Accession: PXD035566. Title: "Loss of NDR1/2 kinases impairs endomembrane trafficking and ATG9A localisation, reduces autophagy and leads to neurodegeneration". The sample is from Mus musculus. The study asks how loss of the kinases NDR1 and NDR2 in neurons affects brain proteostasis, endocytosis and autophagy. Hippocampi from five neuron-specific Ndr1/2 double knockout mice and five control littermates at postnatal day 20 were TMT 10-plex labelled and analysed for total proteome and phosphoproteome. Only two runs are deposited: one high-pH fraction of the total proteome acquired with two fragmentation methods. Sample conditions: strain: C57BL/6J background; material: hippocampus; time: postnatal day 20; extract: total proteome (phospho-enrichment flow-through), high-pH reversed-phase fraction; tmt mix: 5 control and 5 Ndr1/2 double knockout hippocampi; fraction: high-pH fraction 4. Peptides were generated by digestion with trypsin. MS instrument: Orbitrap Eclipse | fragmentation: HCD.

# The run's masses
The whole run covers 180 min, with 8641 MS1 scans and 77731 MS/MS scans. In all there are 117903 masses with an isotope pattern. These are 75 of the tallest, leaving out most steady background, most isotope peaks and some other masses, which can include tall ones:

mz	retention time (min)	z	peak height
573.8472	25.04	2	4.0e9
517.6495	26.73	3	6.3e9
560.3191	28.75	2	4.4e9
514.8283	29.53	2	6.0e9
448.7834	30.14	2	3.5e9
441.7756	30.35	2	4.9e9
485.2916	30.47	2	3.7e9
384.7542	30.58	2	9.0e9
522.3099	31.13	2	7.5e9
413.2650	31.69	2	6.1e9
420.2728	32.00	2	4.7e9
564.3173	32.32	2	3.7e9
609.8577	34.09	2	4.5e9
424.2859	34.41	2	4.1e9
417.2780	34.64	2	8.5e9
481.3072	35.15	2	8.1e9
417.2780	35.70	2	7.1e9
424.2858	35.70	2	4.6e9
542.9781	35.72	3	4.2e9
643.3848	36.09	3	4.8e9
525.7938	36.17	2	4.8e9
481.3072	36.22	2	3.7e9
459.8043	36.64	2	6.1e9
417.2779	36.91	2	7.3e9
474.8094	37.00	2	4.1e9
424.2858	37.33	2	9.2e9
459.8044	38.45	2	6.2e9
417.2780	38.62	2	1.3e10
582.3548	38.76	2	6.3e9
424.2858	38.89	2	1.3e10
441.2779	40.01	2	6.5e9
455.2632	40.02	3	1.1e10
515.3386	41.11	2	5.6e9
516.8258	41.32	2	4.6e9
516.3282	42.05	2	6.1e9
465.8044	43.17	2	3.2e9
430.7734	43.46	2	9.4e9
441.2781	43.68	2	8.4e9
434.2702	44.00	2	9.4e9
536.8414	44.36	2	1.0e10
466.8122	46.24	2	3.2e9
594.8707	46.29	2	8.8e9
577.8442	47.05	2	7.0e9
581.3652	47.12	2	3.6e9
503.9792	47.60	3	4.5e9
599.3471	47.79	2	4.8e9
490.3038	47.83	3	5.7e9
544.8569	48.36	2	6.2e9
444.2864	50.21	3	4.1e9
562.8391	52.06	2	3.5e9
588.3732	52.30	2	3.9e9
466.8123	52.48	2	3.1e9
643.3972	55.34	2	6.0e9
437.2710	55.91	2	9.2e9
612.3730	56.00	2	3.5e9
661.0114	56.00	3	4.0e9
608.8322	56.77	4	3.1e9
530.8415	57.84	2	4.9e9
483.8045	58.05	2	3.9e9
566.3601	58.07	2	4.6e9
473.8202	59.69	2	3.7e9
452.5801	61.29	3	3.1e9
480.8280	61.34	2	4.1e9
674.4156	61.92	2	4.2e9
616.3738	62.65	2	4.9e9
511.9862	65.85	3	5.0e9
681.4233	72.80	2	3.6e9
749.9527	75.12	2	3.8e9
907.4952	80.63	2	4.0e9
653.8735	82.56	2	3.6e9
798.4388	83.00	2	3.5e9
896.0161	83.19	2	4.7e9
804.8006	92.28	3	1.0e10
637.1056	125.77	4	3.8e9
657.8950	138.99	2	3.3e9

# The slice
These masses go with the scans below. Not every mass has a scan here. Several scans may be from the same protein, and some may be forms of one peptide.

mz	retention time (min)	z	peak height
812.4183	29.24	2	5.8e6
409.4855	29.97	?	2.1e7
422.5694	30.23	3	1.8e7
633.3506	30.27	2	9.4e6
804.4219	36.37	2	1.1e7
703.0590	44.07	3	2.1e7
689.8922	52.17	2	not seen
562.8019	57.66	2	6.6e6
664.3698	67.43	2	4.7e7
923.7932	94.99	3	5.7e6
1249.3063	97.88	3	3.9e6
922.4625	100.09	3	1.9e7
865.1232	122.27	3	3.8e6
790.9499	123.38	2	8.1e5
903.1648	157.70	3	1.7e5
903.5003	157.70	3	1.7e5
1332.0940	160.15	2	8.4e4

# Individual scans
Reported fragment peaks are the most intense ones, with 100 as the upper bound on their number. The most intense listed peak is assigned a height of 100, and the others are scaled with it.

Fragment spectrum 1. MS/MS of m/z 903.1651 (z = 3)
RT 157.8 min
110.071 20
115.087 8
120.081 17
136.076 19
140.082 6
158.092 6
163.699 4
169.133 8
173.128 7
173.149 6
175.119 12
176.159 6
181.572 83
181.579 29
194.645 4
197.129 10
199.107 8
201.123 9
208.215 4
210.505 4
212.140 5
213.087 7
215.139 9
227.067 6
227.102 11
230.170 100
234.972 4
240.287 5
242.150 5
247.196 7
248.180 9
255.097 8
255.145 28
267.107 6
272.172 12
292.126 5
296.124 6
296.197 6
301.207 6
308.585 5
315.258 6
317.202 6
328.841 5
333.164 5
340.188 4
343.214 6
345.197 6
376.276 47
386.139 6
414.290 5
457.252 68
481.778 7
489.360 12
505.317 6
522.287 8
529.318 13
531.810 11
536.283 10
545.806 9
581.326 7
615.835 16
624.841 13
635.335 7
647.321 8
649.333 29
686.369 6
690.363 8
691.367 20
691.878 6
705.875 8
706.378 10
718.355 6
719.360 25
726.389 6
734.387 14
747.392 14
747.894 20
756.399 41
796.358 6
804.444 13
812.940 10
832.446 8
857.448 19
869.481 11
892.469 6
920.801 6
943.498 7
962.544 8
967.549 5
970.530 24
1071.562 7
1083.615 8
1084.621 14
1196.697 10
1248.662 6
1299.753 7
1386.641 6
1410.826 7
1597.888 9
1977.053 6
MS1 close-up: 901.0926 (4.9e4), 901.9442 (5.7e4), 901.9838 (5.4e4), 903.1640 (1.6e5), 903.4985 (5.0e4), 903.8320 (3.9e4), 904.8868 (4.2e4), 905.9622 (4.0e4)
Labelled peaks: y1-NH3 = 158.09; y1 = 175.12; intact tag = 230.17; y2-NH3 = 255.15; y2 = 272.17; b1 = 301.21; internal PEL = 340.19; b2 = 414.29; y5 = 457.25; b3 = 529.32; b7++ = 536.28; b9++ = 649.33; b10++ = 705.88; b10++ isotope = 706.38; b11-H2O++ = 747.39; b11-H2O++ isotope = 747.89; y8 = 756.40; b12++ = 812.94; y9 = 857.45; b13++ = 869.48; b6 = 943.50; b15-H2O++ = 967.55; y10 = 970.53; b7 = 1071.56; y11 = 1083.62; y12 = 1196.70; y14 = 1410.83
Putative peptide: (+229.16)-ALDREEQPELTLILTALDGGAPR
Estimated confidence: 99%

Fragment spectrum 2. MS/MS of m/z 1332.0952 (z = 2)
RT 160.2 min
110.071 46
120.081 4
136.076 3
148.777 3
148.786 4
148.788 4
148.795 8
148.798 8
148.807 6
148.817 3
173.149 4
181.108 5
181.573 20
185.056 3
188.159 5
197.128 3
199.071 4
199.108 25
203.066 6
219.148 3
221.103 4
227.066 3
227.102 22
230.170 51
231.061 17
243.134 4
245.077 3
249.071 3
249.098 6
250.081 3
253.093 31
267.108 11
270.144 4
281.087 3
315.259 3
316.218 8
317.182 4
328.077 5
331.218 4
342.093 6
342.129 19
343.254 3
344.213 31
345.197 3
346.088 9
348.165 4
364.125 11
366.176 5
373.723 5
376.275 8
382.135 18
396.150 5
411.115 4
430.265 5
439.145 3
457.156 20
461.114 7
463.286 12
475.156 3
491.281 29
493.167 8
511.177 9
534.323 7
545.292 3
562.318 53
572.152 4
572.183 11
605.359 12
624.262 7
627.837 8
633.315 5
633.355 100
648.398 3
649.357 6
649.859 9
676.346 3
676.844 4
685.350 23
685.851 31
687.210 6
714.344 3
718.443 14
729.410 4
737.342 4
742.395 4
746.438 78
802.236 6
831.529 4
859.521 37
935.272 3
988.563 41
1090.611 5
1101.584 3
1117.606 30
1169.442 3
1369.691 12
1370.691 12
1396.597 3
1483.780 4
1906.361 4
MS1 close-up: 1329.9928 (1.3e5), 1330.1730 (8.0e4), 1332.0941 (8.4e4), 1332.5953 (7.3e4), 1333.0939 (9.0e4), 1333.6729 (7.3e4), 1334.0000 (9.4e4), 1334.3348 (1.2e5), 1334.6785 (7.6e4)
Labelled peaks: imm H = 110.07; imm F = 120.08; internal VP = 197.13; internal PE-CO = 199.11; internal ED-H2O = 227.07; internal PE = 227.10; intact tag = 230.17; y2-H2O = 231.06; internal LE = 243.13; internal ED = 245.08; y2 = 249.07; internal EH-H2O = 249.10; internal HD = 253.09; internal EH = 267.11; a1 = 316.22; internal PED = 342.13; b1 = 344.21; y3-H2O = 346.09; internal EHD-H2O = 364.13; internal HDI = 366.18; internal EHD = 382.14; internal EEH = 396.15; internal PEDD = 457.16; y4-H2O = 461.11; a2 = 463.29; b2 = 491.28; internal EEHD = 511.18; a3 = 534.32; b3-NH3 = 545.29; b3 = 562.32; internal PEDDD = 572.18; a4 = 605.36; b4 = 633.36; b10-H2O++ = 676.35; b10-H2O++ isotope = 676.84; b10++ = 685.35; b10++ isotope = 685.85; internal PEDDDD = 687.21; a5 = 718.44; b5-NH3 = 729.41; b5 = 746.44; a6 = 831.53; b6 = 859.52; y8 = 935.27; b7 = 988.56; b8 = 1117.61; b10 = 1369.69; b10 isotope = 1370.69
Putative peptide: (+229.16)-NFAALLEEHDIFVPEDDDDDD
Estimated confidence: 99%

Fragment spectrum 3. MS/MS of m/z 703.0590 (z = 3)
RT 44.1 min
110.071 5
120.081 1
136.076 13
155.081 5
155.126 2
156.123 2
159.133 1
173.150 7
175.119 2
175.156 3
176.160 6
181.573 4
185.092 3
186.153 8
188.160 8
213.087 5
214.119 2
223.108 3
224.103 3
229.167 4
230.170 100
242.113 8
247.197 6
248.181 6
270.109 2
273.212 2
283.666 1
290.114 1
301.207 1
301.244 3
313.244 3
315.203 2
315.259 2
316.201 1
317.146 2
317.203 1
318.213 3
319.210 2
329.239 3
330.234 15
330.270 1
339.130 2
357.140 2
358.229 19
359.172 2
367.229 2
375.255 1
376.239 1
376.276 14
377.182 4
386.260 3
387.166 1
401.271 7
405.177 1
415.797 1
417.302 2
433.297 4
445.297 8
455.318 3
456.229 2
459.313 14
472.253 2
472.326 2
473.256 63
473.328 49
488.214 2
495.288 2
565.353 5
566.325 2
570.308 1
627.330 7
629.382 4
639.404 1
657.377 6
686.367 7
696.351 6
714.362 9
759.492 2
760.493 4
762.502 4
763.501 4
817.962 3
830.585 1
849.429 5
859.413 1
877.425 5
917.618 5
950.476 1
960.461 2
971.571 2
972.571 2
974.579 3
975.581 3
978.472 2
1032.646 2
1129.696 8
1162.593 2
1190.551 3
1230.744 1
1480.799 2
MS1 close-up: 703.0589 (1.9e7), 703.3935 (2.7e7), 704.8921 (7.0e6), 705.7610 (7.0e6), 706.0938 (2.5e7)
Labelled peaks: imm Y = 136.08; internal PG = 155.08; internal DP-CO = 185.09; internal DP = 213.09; internal PGS-H2O = 224.10; intact tag = 230.17; internal PGS = 242.11; internal DPG = 270.11; a1 = 330.23; internal DPGS = 357.14; b1 = 358.23; y1 = 376.28; internal PGSY = 405.18; y3++ = 415.80; internal SK(+229.16)-CO = 417.30; internal SK(+229.16) = 445.30; y2-H2O = 455.32; b2-NH3 = 456.23; y4++ = 459.31; b2 = 473.26; y2 = 473.33; y6++ = 565.35; b3 = 570.31; b4 = 627.33; internal PDSK(+229.16) = 657.38; a5 = 686.37; b5-H2O = 696.35; b5 = 714.36; y11++ = 817.96; y3 = 830.59; a6 = 849.43; b6-H2O = 859.41; b6 = 877.43; y4 = 917.62; a7 = 950.48; b7-H2O = 960.46; b7 = 978.47; y5 = 1032.65; y6 = 1129.70; b9 = 1190.55; y7 = 1230.74
Putative peptide: (+229.16)-QDPGSYTPDSK(+229.16)PK(+229.16)
Estimated confidence: 99%

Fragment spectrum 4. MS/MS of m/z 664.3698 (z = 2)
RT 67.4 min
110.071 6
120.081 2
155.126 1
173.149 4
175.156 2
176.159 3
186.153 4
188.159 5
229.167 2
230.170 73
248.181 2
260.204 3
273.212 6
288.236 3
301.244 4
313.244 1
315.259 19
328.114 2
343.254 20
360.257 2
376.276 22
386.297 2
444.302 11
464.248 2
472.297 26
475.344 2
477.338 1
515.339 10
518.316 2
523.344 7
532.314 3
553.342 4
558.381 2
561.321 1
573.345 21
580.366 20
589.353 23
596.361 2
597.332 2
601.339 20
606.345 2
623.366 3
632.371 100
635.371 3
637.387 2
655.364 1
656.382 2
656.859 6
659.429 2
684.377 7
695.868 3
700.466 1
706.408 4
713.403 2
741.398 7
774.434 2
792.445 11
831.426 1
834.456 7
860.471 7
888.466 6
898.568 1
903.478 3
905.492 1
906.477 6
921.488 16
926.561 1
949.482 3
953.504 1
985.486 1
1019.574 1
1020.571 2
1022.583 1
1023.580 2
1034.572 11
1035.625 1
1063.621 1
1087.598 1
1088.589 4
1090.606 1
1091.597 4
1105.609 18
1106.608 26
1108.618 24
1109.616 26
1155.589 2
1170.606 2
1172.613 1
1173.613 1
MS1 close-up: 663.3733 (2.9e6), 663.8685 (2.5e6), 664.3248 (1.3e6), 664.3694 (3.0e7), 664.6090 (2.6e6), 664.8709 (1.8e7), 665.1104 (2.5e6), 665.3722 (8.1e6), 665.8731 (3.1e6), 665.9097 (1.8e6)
Labelled peaks: imm F = 120.08; intact tag = 230.17; a1 = 315.26; b1 = 343.25; y1 = 376.28; a2 = 444.30; b2 = 472.30; y2 = 523.34; a3 = 573.35; y3 = 580.37; b3 = 601.34; parent-CH4SO++ = 632.37; parent-H2O++ = 655.36; b4-CH4SO = 684.38; b5-CH4SO = 741.40; y5-CH4SO = 792.45; b6-CH4SO = 888.47; y6-CH4SO = 921.49; y6 = 985.49
Putative peptide: (+229.16)-LEEM(+15.99)GFK(+229.16)
Estimated confidence: 95%

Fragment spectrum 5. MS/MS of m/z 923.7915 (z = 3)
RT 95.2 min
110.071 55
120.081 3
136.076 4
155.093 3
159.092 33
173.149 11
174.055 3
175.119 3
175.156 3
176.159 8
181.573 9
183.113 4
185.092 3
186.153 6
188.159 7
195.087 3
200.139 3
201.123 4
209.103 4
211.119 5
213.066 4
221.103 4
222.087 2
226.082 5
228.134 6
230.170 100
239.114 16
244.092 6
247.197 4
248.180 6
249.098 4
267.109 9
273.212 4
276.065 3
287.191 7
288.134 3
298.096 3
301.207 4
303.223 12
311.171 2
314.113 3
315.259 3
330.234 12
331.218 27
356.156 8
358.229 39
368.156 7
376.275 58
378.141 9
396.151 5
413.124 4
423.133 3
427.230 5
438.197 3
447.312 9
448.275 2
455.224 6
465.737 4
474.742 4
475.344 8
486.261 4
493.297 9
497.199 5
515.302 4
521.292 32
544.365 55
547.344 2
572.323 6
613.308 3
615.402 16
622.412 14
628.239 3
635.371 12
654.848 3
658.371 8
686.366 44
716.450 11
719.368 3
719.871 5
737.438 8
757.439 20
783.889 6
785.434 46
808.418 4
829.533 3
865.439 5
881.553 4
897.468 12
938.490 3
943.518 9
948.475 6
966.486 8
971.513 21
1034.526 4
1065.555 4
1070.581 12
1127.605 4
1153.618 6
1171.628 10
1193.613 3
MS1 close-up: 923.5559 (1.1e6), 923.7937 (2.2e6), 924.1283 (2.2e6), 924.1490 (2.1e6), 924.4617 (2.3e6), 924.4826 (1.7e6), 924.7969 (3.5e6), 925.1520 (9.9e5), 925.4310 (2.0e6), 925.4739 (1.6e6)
Labelled peaks: imm H = 110.07; imm F = 120.08; imm Y = 136.08; imm W = 159.09; intact tag = 230.17; a1 = 330.23; b1 = 358.23; y1 = 376.28; internal HC(+57.02)D = 413.12; internal C(+57.02)DF = 423.13; y2 = 475.34; a2 = 493.30; b2 = 521.29; y3 = 622.41; y4 = 737.44; b4 = 808.42; b5 = 865.44; y5 = 897.47; a6 = 938.49; b6-H2O = 948.48; b6 = 966.49; y6 = 1034.53; b7 = 1065.56; b8 = 1193.61
Putative peptide: (+229.16)-QYPW(+3.99)GTVQVENEAHC(+57.02)DFVK(+229.16)
Estimated confidence: 90%

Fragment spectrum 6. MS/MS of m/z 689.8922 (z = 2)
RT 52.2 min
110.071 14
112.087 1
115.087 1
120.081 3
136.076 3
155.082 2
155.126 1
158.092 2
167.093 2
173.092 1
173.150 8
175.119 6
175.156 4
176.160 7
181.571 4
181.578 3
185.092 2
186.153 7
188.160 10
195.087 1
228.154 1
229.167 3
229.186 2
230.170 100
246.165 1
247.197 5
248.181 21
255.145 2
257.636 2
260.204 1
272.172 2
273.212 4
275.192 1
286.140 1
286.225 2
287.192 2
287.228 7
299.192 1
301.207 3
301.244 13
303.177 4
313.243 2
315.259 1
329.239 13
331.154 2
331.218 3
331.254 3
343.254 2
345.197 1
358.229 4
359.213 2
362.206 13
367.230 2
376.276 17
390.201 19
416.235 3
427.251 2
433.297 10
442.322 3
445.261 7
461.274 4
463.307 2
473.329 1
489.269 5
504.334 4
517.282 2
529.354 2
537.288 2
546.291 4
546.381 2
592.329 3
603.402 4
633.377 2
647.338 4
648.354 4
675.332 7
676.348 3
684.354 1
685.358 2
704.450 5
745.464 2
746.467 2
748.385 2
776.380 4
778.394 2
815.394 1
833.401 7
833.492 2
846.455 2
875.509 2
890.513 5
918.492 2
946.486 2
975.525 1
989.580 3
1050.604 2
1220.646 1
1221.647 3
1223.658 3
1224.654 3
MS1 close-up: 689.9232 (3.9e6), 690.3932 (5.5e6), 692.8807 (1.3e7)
Labelled peaks: intact tag = 230.17; internal VGE = 286.14; a1 = 362.21; y1 = 376.28; b1 = 390.20; y2 = 433.30; a2 = 461.27; b2 = 489.27; y3-NH3 = 529.35; b3 = 546.29; y3 = 546.38; y4 = 603.40; a4 = 647.34; b4 = 675.33; y5 = 704.45; a5 = 748.39; b5 = 776.38; b6-H2O = 815.39; b6 = 833.40; y6 = 833.49; y7 = 890.51; a7 = 918.49; b7 = 946.49; y8 = 989.58
Putative peptide: (+229.16)-C(+57.02)VGETGIGK(+229.16)
Estimated confidence: 60%
Could also be: (+229.16)-C(+57.02)VGETGLGK(+229.16) 40%
I/L variants: identical fragment masses.

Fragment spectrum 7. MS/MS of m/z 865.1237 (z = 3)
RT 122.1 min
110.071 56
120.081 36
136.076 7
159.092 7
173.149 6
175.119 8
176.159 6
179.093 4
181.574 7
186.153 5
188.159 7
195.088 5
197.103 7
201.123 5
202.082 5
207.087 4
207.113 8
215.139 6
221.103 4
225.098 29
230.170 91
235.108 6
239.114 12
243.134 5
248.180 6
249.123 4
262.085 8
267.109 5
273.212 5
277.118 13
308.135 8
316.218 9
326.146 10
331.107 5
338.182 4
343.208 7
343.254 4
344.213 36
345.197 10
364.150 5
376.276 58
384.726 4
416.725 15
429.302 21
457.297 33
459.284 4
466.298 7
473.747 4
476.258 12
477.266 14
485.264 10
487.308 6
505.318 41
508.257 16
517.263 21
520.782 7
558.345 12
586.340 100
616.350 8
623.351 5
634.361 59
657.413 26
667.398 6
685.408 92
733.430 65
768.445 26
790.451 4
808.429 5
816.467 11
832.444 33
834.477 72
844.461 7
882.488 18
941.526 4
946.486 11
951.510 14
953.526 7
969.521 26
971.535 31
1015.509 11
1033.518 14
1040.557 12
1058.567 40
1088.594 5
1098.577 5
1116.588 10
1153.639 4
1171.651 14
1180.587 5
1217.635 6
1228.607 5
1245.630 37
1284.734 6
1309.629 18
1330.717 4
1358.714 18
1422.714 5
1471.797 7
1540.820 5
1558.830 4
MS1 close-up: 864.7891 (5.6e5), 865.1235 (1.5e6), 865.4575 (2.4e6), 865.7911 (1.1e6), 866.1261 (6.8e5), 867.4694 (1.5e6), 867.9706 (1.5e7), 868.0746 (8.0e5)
Labelled peaks: imm H = 110.07; imm F = 120.08; internal SH-CO = 197.10; internal LS = 201.12; internal NS = 202.08; internal SH-H2O = 207.09; internal SF-CO = 207.11; internal IE-CO = 215.14; internal HT-H2O = 221.10; internal SH = 225.10; intact tag = 230.17; internal SF = 235.11; internal HT = 239.11; internal IE = 243.13; internal FE-CO = 249.12; internal M(+15.99)N = 262.09; internal FE = 277.12; internal SHT-H2O = 308.14; a1 = 316.22; internal SHT = 326.15; internal LSH = 338.18; b1 = 344.21; internal SFE = 364.15; y1 = 376.28; a2 = 429.30; b2 = 457.30; y6-H2O++ = 477.27; y2-H2O = 487.31; y2 = 505.32; y7-H2O++ = 520.78; a3 = 558.35; b3 = 586.34; y3-H2O = 616.35; y3 = 634.36; a4 = 657.41; b4-H2O = 667.40; b4 = 685.41; y4 = 733.43; b5-CH4SO = 768.45; y5-H2O = 816.47; b5 = 832.44; y5 = 834.48; b6-CH4SO = 882.49; b6 = 946.49; y6-H2O = 953.53; b7-CH4SO = 969.52; y6 = 971.54; b7-H2O = 1015.51; b7 = 1033.52; y7-H2O = 1040.56; y7 = 1058.57; b8-CH4SO = 1116.59; y8-H2O = 1153.64; y8 = 1171.65; b8 = 1180.59; b9-CH4SO = 1245.63; y9 = 1284.73; b9 = 1309.63; b10-CH4SO = 1358.71; b10 = 1422.71; b11-CH4SO = 1471.80; b12-CH4SO = 1558.83
Putative peptide: (+229.16)-NIEVM(+15.99)NSFELLSHTVEEK(+229.16)
Estimated confidence: 99%

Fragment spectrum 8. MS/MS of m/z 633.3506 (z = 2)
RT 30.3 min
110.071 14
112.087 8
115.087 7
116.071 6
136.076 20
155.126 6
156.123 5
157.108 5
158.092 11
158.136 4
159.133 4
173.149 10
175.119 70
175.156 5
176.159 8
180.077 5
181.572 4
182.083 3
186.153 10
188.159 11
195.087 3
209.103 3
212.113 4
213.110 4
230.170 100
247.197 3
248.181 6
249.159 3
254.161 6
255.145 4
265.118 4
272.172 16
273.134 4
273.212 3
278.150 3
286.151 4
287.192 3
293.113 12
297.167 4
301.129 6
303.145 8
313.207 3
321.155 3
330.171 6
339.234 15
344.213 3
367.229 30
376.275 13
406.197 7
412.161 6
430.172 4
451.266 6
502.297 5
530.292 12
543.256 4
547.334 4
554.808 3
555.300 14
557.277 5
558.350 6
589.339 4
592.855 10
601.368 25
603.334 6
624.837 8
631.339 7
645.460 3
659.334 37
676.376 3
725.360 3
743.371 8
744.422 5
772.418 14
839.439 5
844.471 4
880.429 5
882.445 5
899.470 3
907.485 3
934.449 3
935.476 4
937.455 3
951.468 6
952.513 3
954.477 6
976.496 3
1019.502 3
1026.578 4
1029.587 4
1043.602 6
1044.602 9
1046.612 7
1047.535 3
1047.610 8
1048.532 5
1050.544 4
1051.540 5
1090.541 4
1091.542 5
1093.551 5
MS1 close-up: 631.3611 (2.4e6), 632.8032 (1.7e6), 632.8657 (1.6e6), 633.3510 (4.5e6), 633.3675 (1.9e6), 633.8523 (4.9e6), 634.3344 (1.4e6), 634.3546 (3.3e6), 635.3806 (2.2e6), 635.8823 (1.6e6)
Labelled peaks: imm H = 110.07; imm R-NH3 = 112.09; imm Y = 136.08; y1-H2O = 157.11; y1-NH3 = 158.09; y1 = 175.12; intact tag = 230.17; y2-H2O = 313.21; a1 = 339.23; b1 = 367.23; internal YEL = 406.20; a2 = 502.30; b2 = 530.29; parent-NH3++ = 624.84; a3 = 631.34; b3 = 659.33; a4 = 744.42; b4 = 772.42; y6-NH3 = 882.45; y6 = 899.47; a5 = 907.49; b5 = 935.48
Putative peptide: (+229.16)-HYELYRR
Estimated confidence: 95%

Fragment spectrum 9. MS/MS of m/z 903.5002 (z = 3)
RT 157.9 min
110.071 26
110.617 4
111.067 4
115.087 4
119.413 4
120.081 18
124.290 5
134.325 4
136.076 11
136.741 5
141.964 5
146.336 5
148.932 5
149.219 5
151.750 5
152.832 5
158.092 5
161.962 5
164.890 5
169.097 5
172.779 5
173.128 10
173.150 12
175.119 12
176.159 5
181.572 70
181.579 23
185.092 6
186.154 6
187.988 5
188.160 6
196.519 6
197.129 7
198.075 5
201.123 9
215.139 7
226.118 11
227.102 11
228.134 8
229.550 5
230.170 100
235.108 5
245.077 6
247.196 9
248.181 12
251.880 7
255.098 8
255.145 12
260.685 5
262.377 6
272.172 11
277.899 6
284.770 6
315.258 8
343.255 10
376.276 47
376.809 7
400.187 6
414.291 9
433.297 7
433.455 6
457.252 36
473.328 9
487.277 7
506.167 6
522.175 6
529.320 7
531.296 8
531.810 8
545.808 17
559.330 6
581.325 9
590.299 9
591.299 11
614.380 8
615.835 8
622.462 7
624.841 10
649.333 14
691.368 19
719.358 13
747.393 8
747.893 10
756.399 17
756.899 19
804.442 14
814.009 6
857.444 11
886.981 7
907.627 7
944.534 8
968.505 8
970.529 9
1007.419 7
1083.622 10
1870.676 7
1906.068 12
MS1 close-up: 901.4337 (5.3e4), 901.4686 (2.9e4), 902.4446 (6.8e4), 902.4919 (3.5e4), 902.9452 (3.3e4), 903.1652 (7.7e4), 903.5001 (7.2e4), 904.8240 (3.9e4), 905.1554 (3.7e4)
Labelled peaks: y1-NH3 = 158.09; y1 = 175.12; intact tag = 230.17; y2-NH3 = 255.15; y2 = 272.17; b2 = 414.29; y5 = 457.25; b3 = 529.32; b9++ = 649.33; b11-H2O++ = 747.39; b11-NH3++ = 747.89; y8 = 756.40; y9 = 857.44; y10 = 970.53; y11 = 1083.62
Putative peptide: (+229.16)-ALDREEQPELTLILTALDGGAPR as its M+1 isotope
Estimated confidence: 90%

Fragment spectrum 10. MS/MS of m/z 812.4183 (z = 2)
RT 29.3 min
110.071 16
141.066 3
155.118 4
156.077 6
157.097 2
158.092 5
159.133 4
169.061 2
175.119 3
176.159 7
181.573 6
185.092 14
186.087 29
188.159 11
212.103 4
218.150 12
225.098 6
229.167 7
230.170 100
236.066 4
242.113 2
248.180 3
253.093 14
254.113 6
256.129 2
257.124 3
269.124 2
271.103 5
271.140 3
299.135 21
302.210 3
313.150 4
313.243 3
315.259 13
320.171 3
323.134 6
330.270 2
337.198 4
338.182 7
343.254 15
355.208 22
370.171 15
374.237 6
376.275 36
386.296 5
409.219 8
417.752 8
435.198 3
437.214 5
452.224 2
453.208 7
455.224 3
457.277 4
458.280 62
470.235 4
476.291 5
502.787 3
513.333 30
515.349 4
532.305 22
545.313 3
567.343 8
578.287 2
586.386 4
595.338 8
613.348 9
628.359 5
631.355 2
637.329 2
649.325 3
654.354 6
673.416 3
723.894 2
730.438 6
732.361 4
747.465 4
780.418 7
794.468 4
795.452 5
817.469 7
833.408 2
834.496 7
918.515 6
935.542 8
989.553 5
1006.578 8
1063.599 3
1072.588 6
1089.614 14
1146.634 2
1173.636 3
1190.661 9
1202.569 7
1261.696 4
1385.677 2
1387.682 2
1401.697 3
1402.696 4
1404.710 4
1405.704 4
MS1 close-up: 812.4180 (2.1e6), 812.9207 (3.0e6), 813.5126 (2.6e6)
Labelled peaks: a2 = 157.10; b2 = 185.09; intact tag = 230.17; internal ANA = 257.12; a3 = 271.14; b3 = 299.14; b4 = 370.17; y1 = 376.28; b5-H2O = 453.21; y2-NH3 = 515.35; y3-NH3 = 586.39; y11-H2O++ = 654.35; y4-NH3 = 673.42; y5-NH3 = 730.44; y5 = 747.47; parent-CH4SO++ = 780.42; y6-NH3 = 817.47; y6 = 834.50; y7-NH3 = 918.52; y7 = 935.54; y8-NH3 = 989.55; y8 = 1006.58; y9-CH4SO = 1089.61; y10-CH4SO = 1190.66; y11-CH4SO = 1261.70
Putative peptide: (+42.01)-AANATM(+15.99)ATSGSARK(+229.16)
Estimated confidence: 99%

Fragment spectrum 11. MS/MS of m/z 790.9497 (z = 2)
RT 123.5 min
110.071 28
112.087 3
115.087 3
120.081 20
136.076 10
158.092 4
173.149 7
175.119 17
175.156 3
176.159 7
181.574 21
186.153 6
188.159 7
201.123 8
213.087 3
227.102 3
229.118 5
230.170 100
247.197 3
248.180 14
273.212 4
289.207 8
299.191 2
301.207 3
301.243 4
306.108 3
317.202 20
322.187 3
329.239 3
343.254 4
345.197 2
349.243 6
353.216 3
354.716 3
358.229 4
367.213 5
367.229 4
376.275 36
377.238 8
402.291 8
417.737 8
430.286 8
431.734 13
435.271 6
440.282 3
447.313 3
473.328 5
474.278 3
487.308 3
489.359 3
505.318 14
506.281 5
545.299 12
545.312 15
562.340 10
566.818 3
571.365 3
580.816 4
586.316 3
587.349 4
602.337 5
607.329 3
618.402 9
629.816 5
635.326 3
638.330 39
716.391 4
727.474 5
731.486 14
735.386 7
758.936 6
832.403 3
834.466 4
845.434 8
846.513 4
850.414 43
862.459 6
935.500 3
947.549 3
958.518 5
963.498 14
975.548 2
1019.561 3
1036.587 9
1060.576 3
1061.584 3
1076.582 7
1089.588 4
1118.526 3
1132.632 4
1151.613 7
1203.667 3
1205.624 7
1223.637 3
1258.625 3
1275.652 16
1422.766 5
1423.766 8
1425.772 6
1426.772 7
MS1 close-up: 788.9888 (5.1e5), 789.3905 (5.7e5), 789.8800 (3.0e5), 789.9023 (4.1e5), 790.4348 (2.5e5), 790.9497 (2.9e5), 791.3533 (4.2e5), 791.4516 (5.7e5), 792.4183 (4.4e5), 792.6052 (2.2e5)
Labelled peaks: no ion series assigned
Putative peptide: none found

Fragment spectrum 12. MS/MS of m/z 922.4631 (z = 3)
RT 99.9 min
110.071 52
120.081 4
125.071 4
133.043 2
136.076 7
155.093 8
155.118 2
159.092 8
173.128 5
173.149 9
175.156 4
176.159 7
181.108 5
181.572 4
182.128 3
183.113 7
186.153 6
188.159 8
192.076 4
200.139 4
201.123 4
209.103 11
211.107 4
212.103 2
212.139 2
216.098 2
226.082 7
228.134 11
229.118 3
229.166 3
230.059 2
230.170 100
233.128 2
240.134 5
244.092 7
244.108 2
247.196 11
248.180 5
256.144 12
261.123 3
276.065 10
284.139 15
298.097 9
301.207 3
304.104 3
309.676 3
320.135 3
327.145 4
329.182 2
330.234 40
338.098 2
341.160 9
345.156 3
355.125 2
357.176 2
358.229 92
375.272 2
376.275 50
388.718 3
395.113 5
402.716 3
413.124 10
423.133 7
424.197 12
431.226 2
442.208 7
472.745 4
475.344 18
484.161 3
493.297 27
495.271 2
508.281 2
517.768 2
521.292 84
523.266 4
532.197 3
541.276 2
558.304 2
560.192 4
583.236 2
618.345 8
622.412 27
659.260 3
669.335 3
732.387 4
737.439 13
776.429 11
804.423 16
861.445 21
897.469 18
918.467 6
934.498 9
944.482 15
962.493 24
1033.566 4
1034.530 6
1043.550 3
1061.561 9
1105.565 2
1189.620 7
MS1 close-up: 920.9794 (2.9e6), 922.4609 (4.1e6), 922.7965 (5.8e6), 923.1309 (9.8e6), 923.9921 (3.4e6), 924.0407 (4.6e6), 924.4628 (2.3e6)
Against scan 5, this peptide measures about 3.99 Da lighter. Recurring here: that scan's b1, b2, y1, y2, y3, y4, y5 and y6. Moved by the same mass: scan 5's b4 to 804.42, b5 to 861.45, b6 to 962.49, b7 to 1061.56, b8 to 1189.62.
Labelled peaks: imm H = 110.07; imm F = 120.08; imm C(cam) = 133.04; imm Y = 136.08; imm W = 159.09; internal TV-CO = 173.13; internal AH-CO = 181.11; internal TV-H2O = 183.11; internal VQ-CO = 200.14; internal TV = 201.12; internal AH = 209.10; internal VE-H2O = 211.11; internal EN-CO = 216.10; internal EN-H2O = 226.08; internal VQ = 228.13; internal VE = 229.12; intact tag = 230.17; internal YP-CO = 233.13; internal EN = 244.09; internal WG = 244.11; internal PW-CO = 256.14; internal YP = 261.12; internal C(+57.02)D = 276.07; internal PW = 284.14; internal HC(+57.02) = 298.10; internal WGT-H2O = 327.15; internal TVQ = 329.18; a1 = 330.23; internal PWG = 341.16; internal WGT = 345.16; internal QVE = 357.18; b1 = 358.23; y1 = 376.28; internal HC(+57.02)D = 413.12; internal C(+57.02)DF = 423.13; internal PWGT = 442.21; y2 = 475.34; internal AHC(+57.02)D = 484.16; a2 = 493.30; y6++ = 517.77; b2 = 521.29; internal PWGTV = 541.28; internal HC(+57.02)DF = 560.19; b3 = 618.35; y3 = 622.41; internal PWGTVQ = 669.34; y4 = 737.44; a4 = 776.43; b4 = 804.42; b5 = 861.45; y5 = 897.47; a6 = 934.50; b6-H2O = 944.48; b6 = 962.49; a7 = 1033.57; y6 = 1034.53; b7-H2O = 1043.55; b7 = 1061.56; y7 = 1105.57; b8 = 1189.62
Putative peptide: (+229.16)-QYPWGTVQVENEAHC(+57.02)DFVK(+229.16)
Estimated confidence: 99%

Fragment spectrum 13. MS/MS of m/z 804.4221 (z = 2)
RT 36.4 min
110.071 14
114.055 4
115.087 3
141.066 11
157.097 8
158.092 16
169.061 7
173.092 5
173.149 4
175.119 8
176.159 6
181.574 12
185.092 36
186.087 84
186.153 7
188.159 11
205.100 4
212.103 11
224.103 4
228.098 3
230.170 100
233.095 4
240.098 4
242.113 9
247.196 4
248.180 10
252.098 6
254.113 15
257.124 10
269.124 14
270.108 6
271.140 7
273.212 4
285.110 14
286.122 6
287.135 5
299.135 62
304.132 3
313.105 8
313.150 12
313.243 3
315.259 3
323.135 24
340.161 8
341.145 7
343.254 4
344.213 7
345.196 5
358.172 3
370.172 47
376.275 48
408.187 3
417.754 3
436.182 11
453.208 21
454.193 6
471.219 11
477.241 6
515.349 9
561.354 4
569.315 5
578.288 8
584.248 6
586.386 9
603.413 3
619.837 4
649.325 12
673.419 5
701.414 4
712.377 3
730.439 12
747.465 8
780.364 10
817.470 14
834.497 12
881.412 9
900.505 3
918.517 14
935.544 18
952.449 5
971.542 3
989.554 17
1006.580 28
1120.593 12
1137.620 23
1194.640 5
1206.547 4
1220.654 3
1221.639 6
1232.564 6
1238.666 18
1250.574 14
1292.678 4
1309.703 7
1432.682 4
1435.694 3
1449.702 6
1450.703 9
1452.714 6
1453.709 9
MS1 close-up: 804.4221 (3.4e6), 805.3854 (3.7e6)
Compared with scan 10, the neutral mass is about 15.99 Da lighter. Recurring here: that scan's b2, b3, b4, y1, y5, y6, y7 and y8.
Labelled peaks: b1 = 114.06; a2 = 157.10; internal AN-CO = 158.09; internal AT = 173.09; b2 = 185.09; internal AN = 186.09; internal TM-CO = 205.10; intact tag = 230.17; internal TM = 233.10; internal ANA = 257.12; internal NAT-H2O = 269.12; a3 = 271.14; internal ATM-H2O = 286.12; internal NAT = 287.14; b3 = 299.14; internal ATM = 304.13; internal ANAT = 358.17; b4 = 370.17; y1 = 376.28; b5-H2O = 453.21; b5-NH3 = 454.19; b5 = 471.22; y2-NH3 = 515.35; y9++ = 569.32; b6-H2O = 584.25; y3-NH3 = 586.39; y3 = 603.41; y10++ = 619.84; y4-NH3 = 673.42; y12++ = 712.38; y5-NH3 = 730.44; y5 = 747.47; y6-NH3 = 817.47; y6 = 834.50; y7-NH3 = 918.52; y7 = 935.54; y8-NH3 = 989.55; y8 = 1006.58; y9-NH3 = 1120.59; y9 = 1137.62; y10-H2O = 1220.65; y10-NH3 = 1221.64; b13 = 1232.56; y10 = 1238.67; y11-NH3 = 1292.68; y11 = 1309.70
Putative peptide: (+42.01)-AANATMATSGSARK(+229.16)
Estimated confidence: 99%

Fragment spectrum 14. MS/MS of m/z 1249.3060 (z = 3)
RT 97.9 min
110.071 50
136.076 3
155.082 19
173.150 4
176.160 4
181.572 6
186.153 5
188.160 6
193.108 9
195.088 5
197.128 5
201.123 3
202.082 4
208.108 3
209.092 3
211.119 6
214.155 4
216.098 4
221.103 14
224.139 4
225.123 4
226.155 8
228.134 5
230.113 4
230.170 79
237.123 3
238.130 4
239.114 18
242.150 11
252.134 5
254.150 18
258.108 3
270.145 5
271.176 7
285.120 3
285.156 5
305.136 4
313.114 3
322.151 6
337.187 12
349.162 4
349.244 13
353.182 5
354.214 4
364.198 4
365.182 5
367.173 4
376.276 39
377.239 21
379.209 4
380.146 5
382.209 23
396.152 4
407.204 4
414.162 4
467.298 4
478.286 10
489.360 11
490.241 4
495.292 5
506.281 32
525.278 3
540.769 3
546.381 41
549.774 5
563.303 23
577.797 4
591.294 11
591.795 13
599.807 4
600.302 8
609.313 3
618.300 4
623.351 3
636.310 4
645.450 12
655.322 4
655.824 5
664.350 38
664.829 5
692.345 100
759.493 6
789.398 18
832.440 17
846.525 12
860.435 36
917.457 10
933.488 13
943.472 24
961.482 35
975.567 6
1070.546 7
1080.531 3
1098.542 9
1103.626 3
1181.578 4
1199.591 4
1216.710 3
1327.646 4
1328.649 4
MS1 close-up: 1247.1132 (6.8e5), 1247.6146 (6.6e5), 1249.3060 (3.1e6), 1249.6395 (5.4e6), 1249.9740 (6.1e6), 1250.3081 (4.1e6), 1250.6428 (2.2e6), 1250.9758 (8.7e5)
Labelled peaks: imm H = 110.07; imm Y = 136.08; internal PG = 155.08; internal SN = 202.08; internal TH-CO = 211.12; internal QL-CO = 214.16; internal QS = 216.10; internal TH-H2O = 221.10; internal VQ = 228.13; internal TQ = 230.11; intact tag = 230.17; internal TH = 239.11; internal QL = 242.15; internal PAT-H2O = 252.13; internal PGV = 254.15; internal QE = 258.11; internal PAT = 270.15; internal GVQ = 285.16; internal HTQ-H2O = 349.16; a1 = 349.24; internal HTQ = 367.17; y1 = 376.28; b1 = 377.24; internal TYD = 380.15; internal QPGV = 382.21; internal PATH = 407.20; a2 = 478.29; y2 = 489.36; internal PGVQL = 495.29; b2 = 506.28; b8-H2O++ = 540.77; y3 = 546.38; b8++ = 549.77; b3 = 563.30; b9-H2O++ = 591.29; b9-H2O++ isotope = 591.80; b9++ = 600.30; internal PGVQLQ = 623.35; internal PATHTQ = 636.31; y4 = 645.45; b10-H2O++ = 655.32; b10-H2O++ isotope = 655.82; a4 = 664.35; b4 = 692.35; y5 = 759.49; b5 = 789.40; a6 = 832.44; y6 = 846.53; b6 = 860.44; a7 = 933.49; b7-H2O = 943.47; b7 = 961.48; y7 = 975.57; a8 = 1070.55; b8-H2O = 1080.53; b8 = 1098.54; y8 = 1103.63; b9-H2O = 1181.58; b9 = 1199.59; y9 = 1216.71; b10 = 1327.65; b10 isotope = 1328.65
Putative peptide: (+229.16)-FEGEPATHTQPGVQLQSNTYDLQESNVGLK(+229.16)
Estimated confidence: 99%

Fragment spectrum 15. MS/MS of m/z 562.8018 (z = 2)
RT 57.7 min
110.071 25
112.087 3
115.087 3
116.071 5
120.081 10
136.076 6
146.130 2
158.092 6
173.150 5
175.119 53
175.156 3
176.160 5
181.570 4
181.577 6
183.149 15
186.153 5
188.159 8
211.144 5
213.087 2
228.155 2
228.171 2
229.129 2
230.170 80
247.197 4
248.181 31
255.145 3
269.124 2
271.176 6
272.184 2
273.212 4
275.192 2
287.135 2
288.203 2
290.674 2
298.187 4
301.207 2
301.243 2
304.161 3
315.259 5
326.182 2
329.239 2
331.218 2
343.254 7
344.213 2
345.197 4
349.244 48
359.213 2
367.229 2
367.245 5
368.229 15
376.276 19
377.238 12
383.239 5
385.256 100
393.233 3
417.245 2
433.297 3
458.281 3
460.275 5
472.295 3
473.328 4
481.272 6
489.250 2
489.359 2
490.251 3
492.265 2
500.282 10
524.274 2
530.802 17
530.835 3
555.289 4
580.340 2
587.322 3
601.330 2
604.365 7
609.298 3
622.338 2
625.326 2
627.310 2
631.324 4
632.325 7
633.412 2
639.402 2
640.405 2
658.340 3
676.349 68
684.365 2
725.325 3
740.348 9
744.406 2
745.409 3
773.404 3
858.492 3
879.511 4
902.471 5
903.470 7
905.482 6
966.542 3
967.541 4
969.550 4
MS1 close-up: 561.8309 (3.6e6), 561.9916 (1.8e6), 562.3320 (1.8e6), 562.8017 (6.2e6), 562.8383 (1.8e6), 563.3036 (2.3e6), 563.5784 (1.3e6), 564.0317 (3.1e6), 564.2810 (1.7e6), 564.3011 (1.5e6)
Labelled peaks: imm R-NH3 = 112.09; imm F = 120.08; y1-NH3 = 158.09; y1 = 175.12; intact tag = 230.17; y2-NH3 = 271.18; y2 = 288.20; a1 = 349.24; y3-H2O = 367.25; y3-NH3 = 368.23; b1 = 377.24; y3 = 385.26; b2-CH4SO = 460.28; y4 = 500.28; b2 = 524.27; parent-CH4SO++ = 530.80; y5 = 601.33; b3 = 625.33; b4-CH4SO = 676.35; y6-CH4SO = 684.37; b4 = 740.35; b5-CH4SO = 773.40
Putative peptide: (+229.16)-FM(+15.99)TDPIR
Estimated confidence: 99%

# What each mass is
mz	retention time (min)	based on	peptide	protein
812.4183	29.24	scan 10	(+42.01)-AANATM(+15.99)ATSGSARK(+229.16)	Eif4a3
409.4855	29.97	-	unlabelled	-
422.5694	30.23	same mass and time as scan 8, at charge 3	(+229.16)-HYELYRR	Septin6 (or a close relative)
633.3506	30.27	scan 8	(+229.16)-HYELYRR	Septin6 (or a close relative)
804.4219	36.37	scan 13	(+42.01)-AANATMATSGSARK(+229.16)	Eif4a3
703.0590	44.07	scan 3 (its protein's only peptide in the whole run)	(+229.16)-QDPGSYTPDSK(+229.16)PK(+229.16)	Mlc1 (rests on one peptide)
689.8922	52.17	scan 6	(+229.16)-C(+57.02)VGETGIGK(+229.16) (I or L uncertain)	Septin6 (or a close relative)
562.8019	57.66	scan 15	(+229.16)-FM(+15.99)TDPIR	Eif4a3
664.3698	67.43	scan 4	(+229.16)-LEEM(+15.99)GFK(+229.16)	Septin6 (or a close relative)
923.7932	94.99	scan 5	(+229.16)-QYPW(+3.99)GTVQVENEAHC(+57.02)DFVK(+229.16)	Septin6
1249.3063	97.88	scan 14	(+229.16)-FEGEPATHTQPGVQLQSNTYDLQESNVGLK(+229.16)	Septin6
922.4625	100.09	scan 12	(+229.16)-QYPWGTVQVENEAHC(+57.02)DFVK(+229.16)	Septin6
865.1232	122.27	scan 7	(+229.16)-NIEVM(+15.99)NSFELLSHTVEEK(+229.16)	Cops6
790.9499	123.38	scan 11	unlabelled	-
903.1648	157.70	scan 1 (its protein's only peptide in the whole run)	(+229.16)-ALDREEQPELTLILTALDGGAPR	Pcdhb4 (rests on one peptide)
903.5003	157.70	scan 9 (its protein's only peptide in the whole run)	(+229.16)-ALDREEQPELTLILTALDGGAPR as its M+1 isotope	Pcdhb4 (rests on one peptide)
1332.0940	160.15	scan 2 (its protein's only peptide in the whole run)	(+229.16)-NFAALLEEHDIFVPEDDDDDD	Smdt1 (rests on one peptide)

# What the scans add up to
- Scans 4, 5, 6, 8, 12 and 14: 5 peptides of Septin-6 (Septin6, Q9R1T4). These scans cover residues 47-55, 67-96, 255-273, 294-300 and 303-309 of its 434 residues. 3 of the peptides could also come from a close relative.
- Scans 10, 13 and 15: 2 peptides of Eukaryotic initiation factor 4A-III (Eif4a3, Q91VC3). These scans cover residues 2-15 and 232-238 of its 411 residues.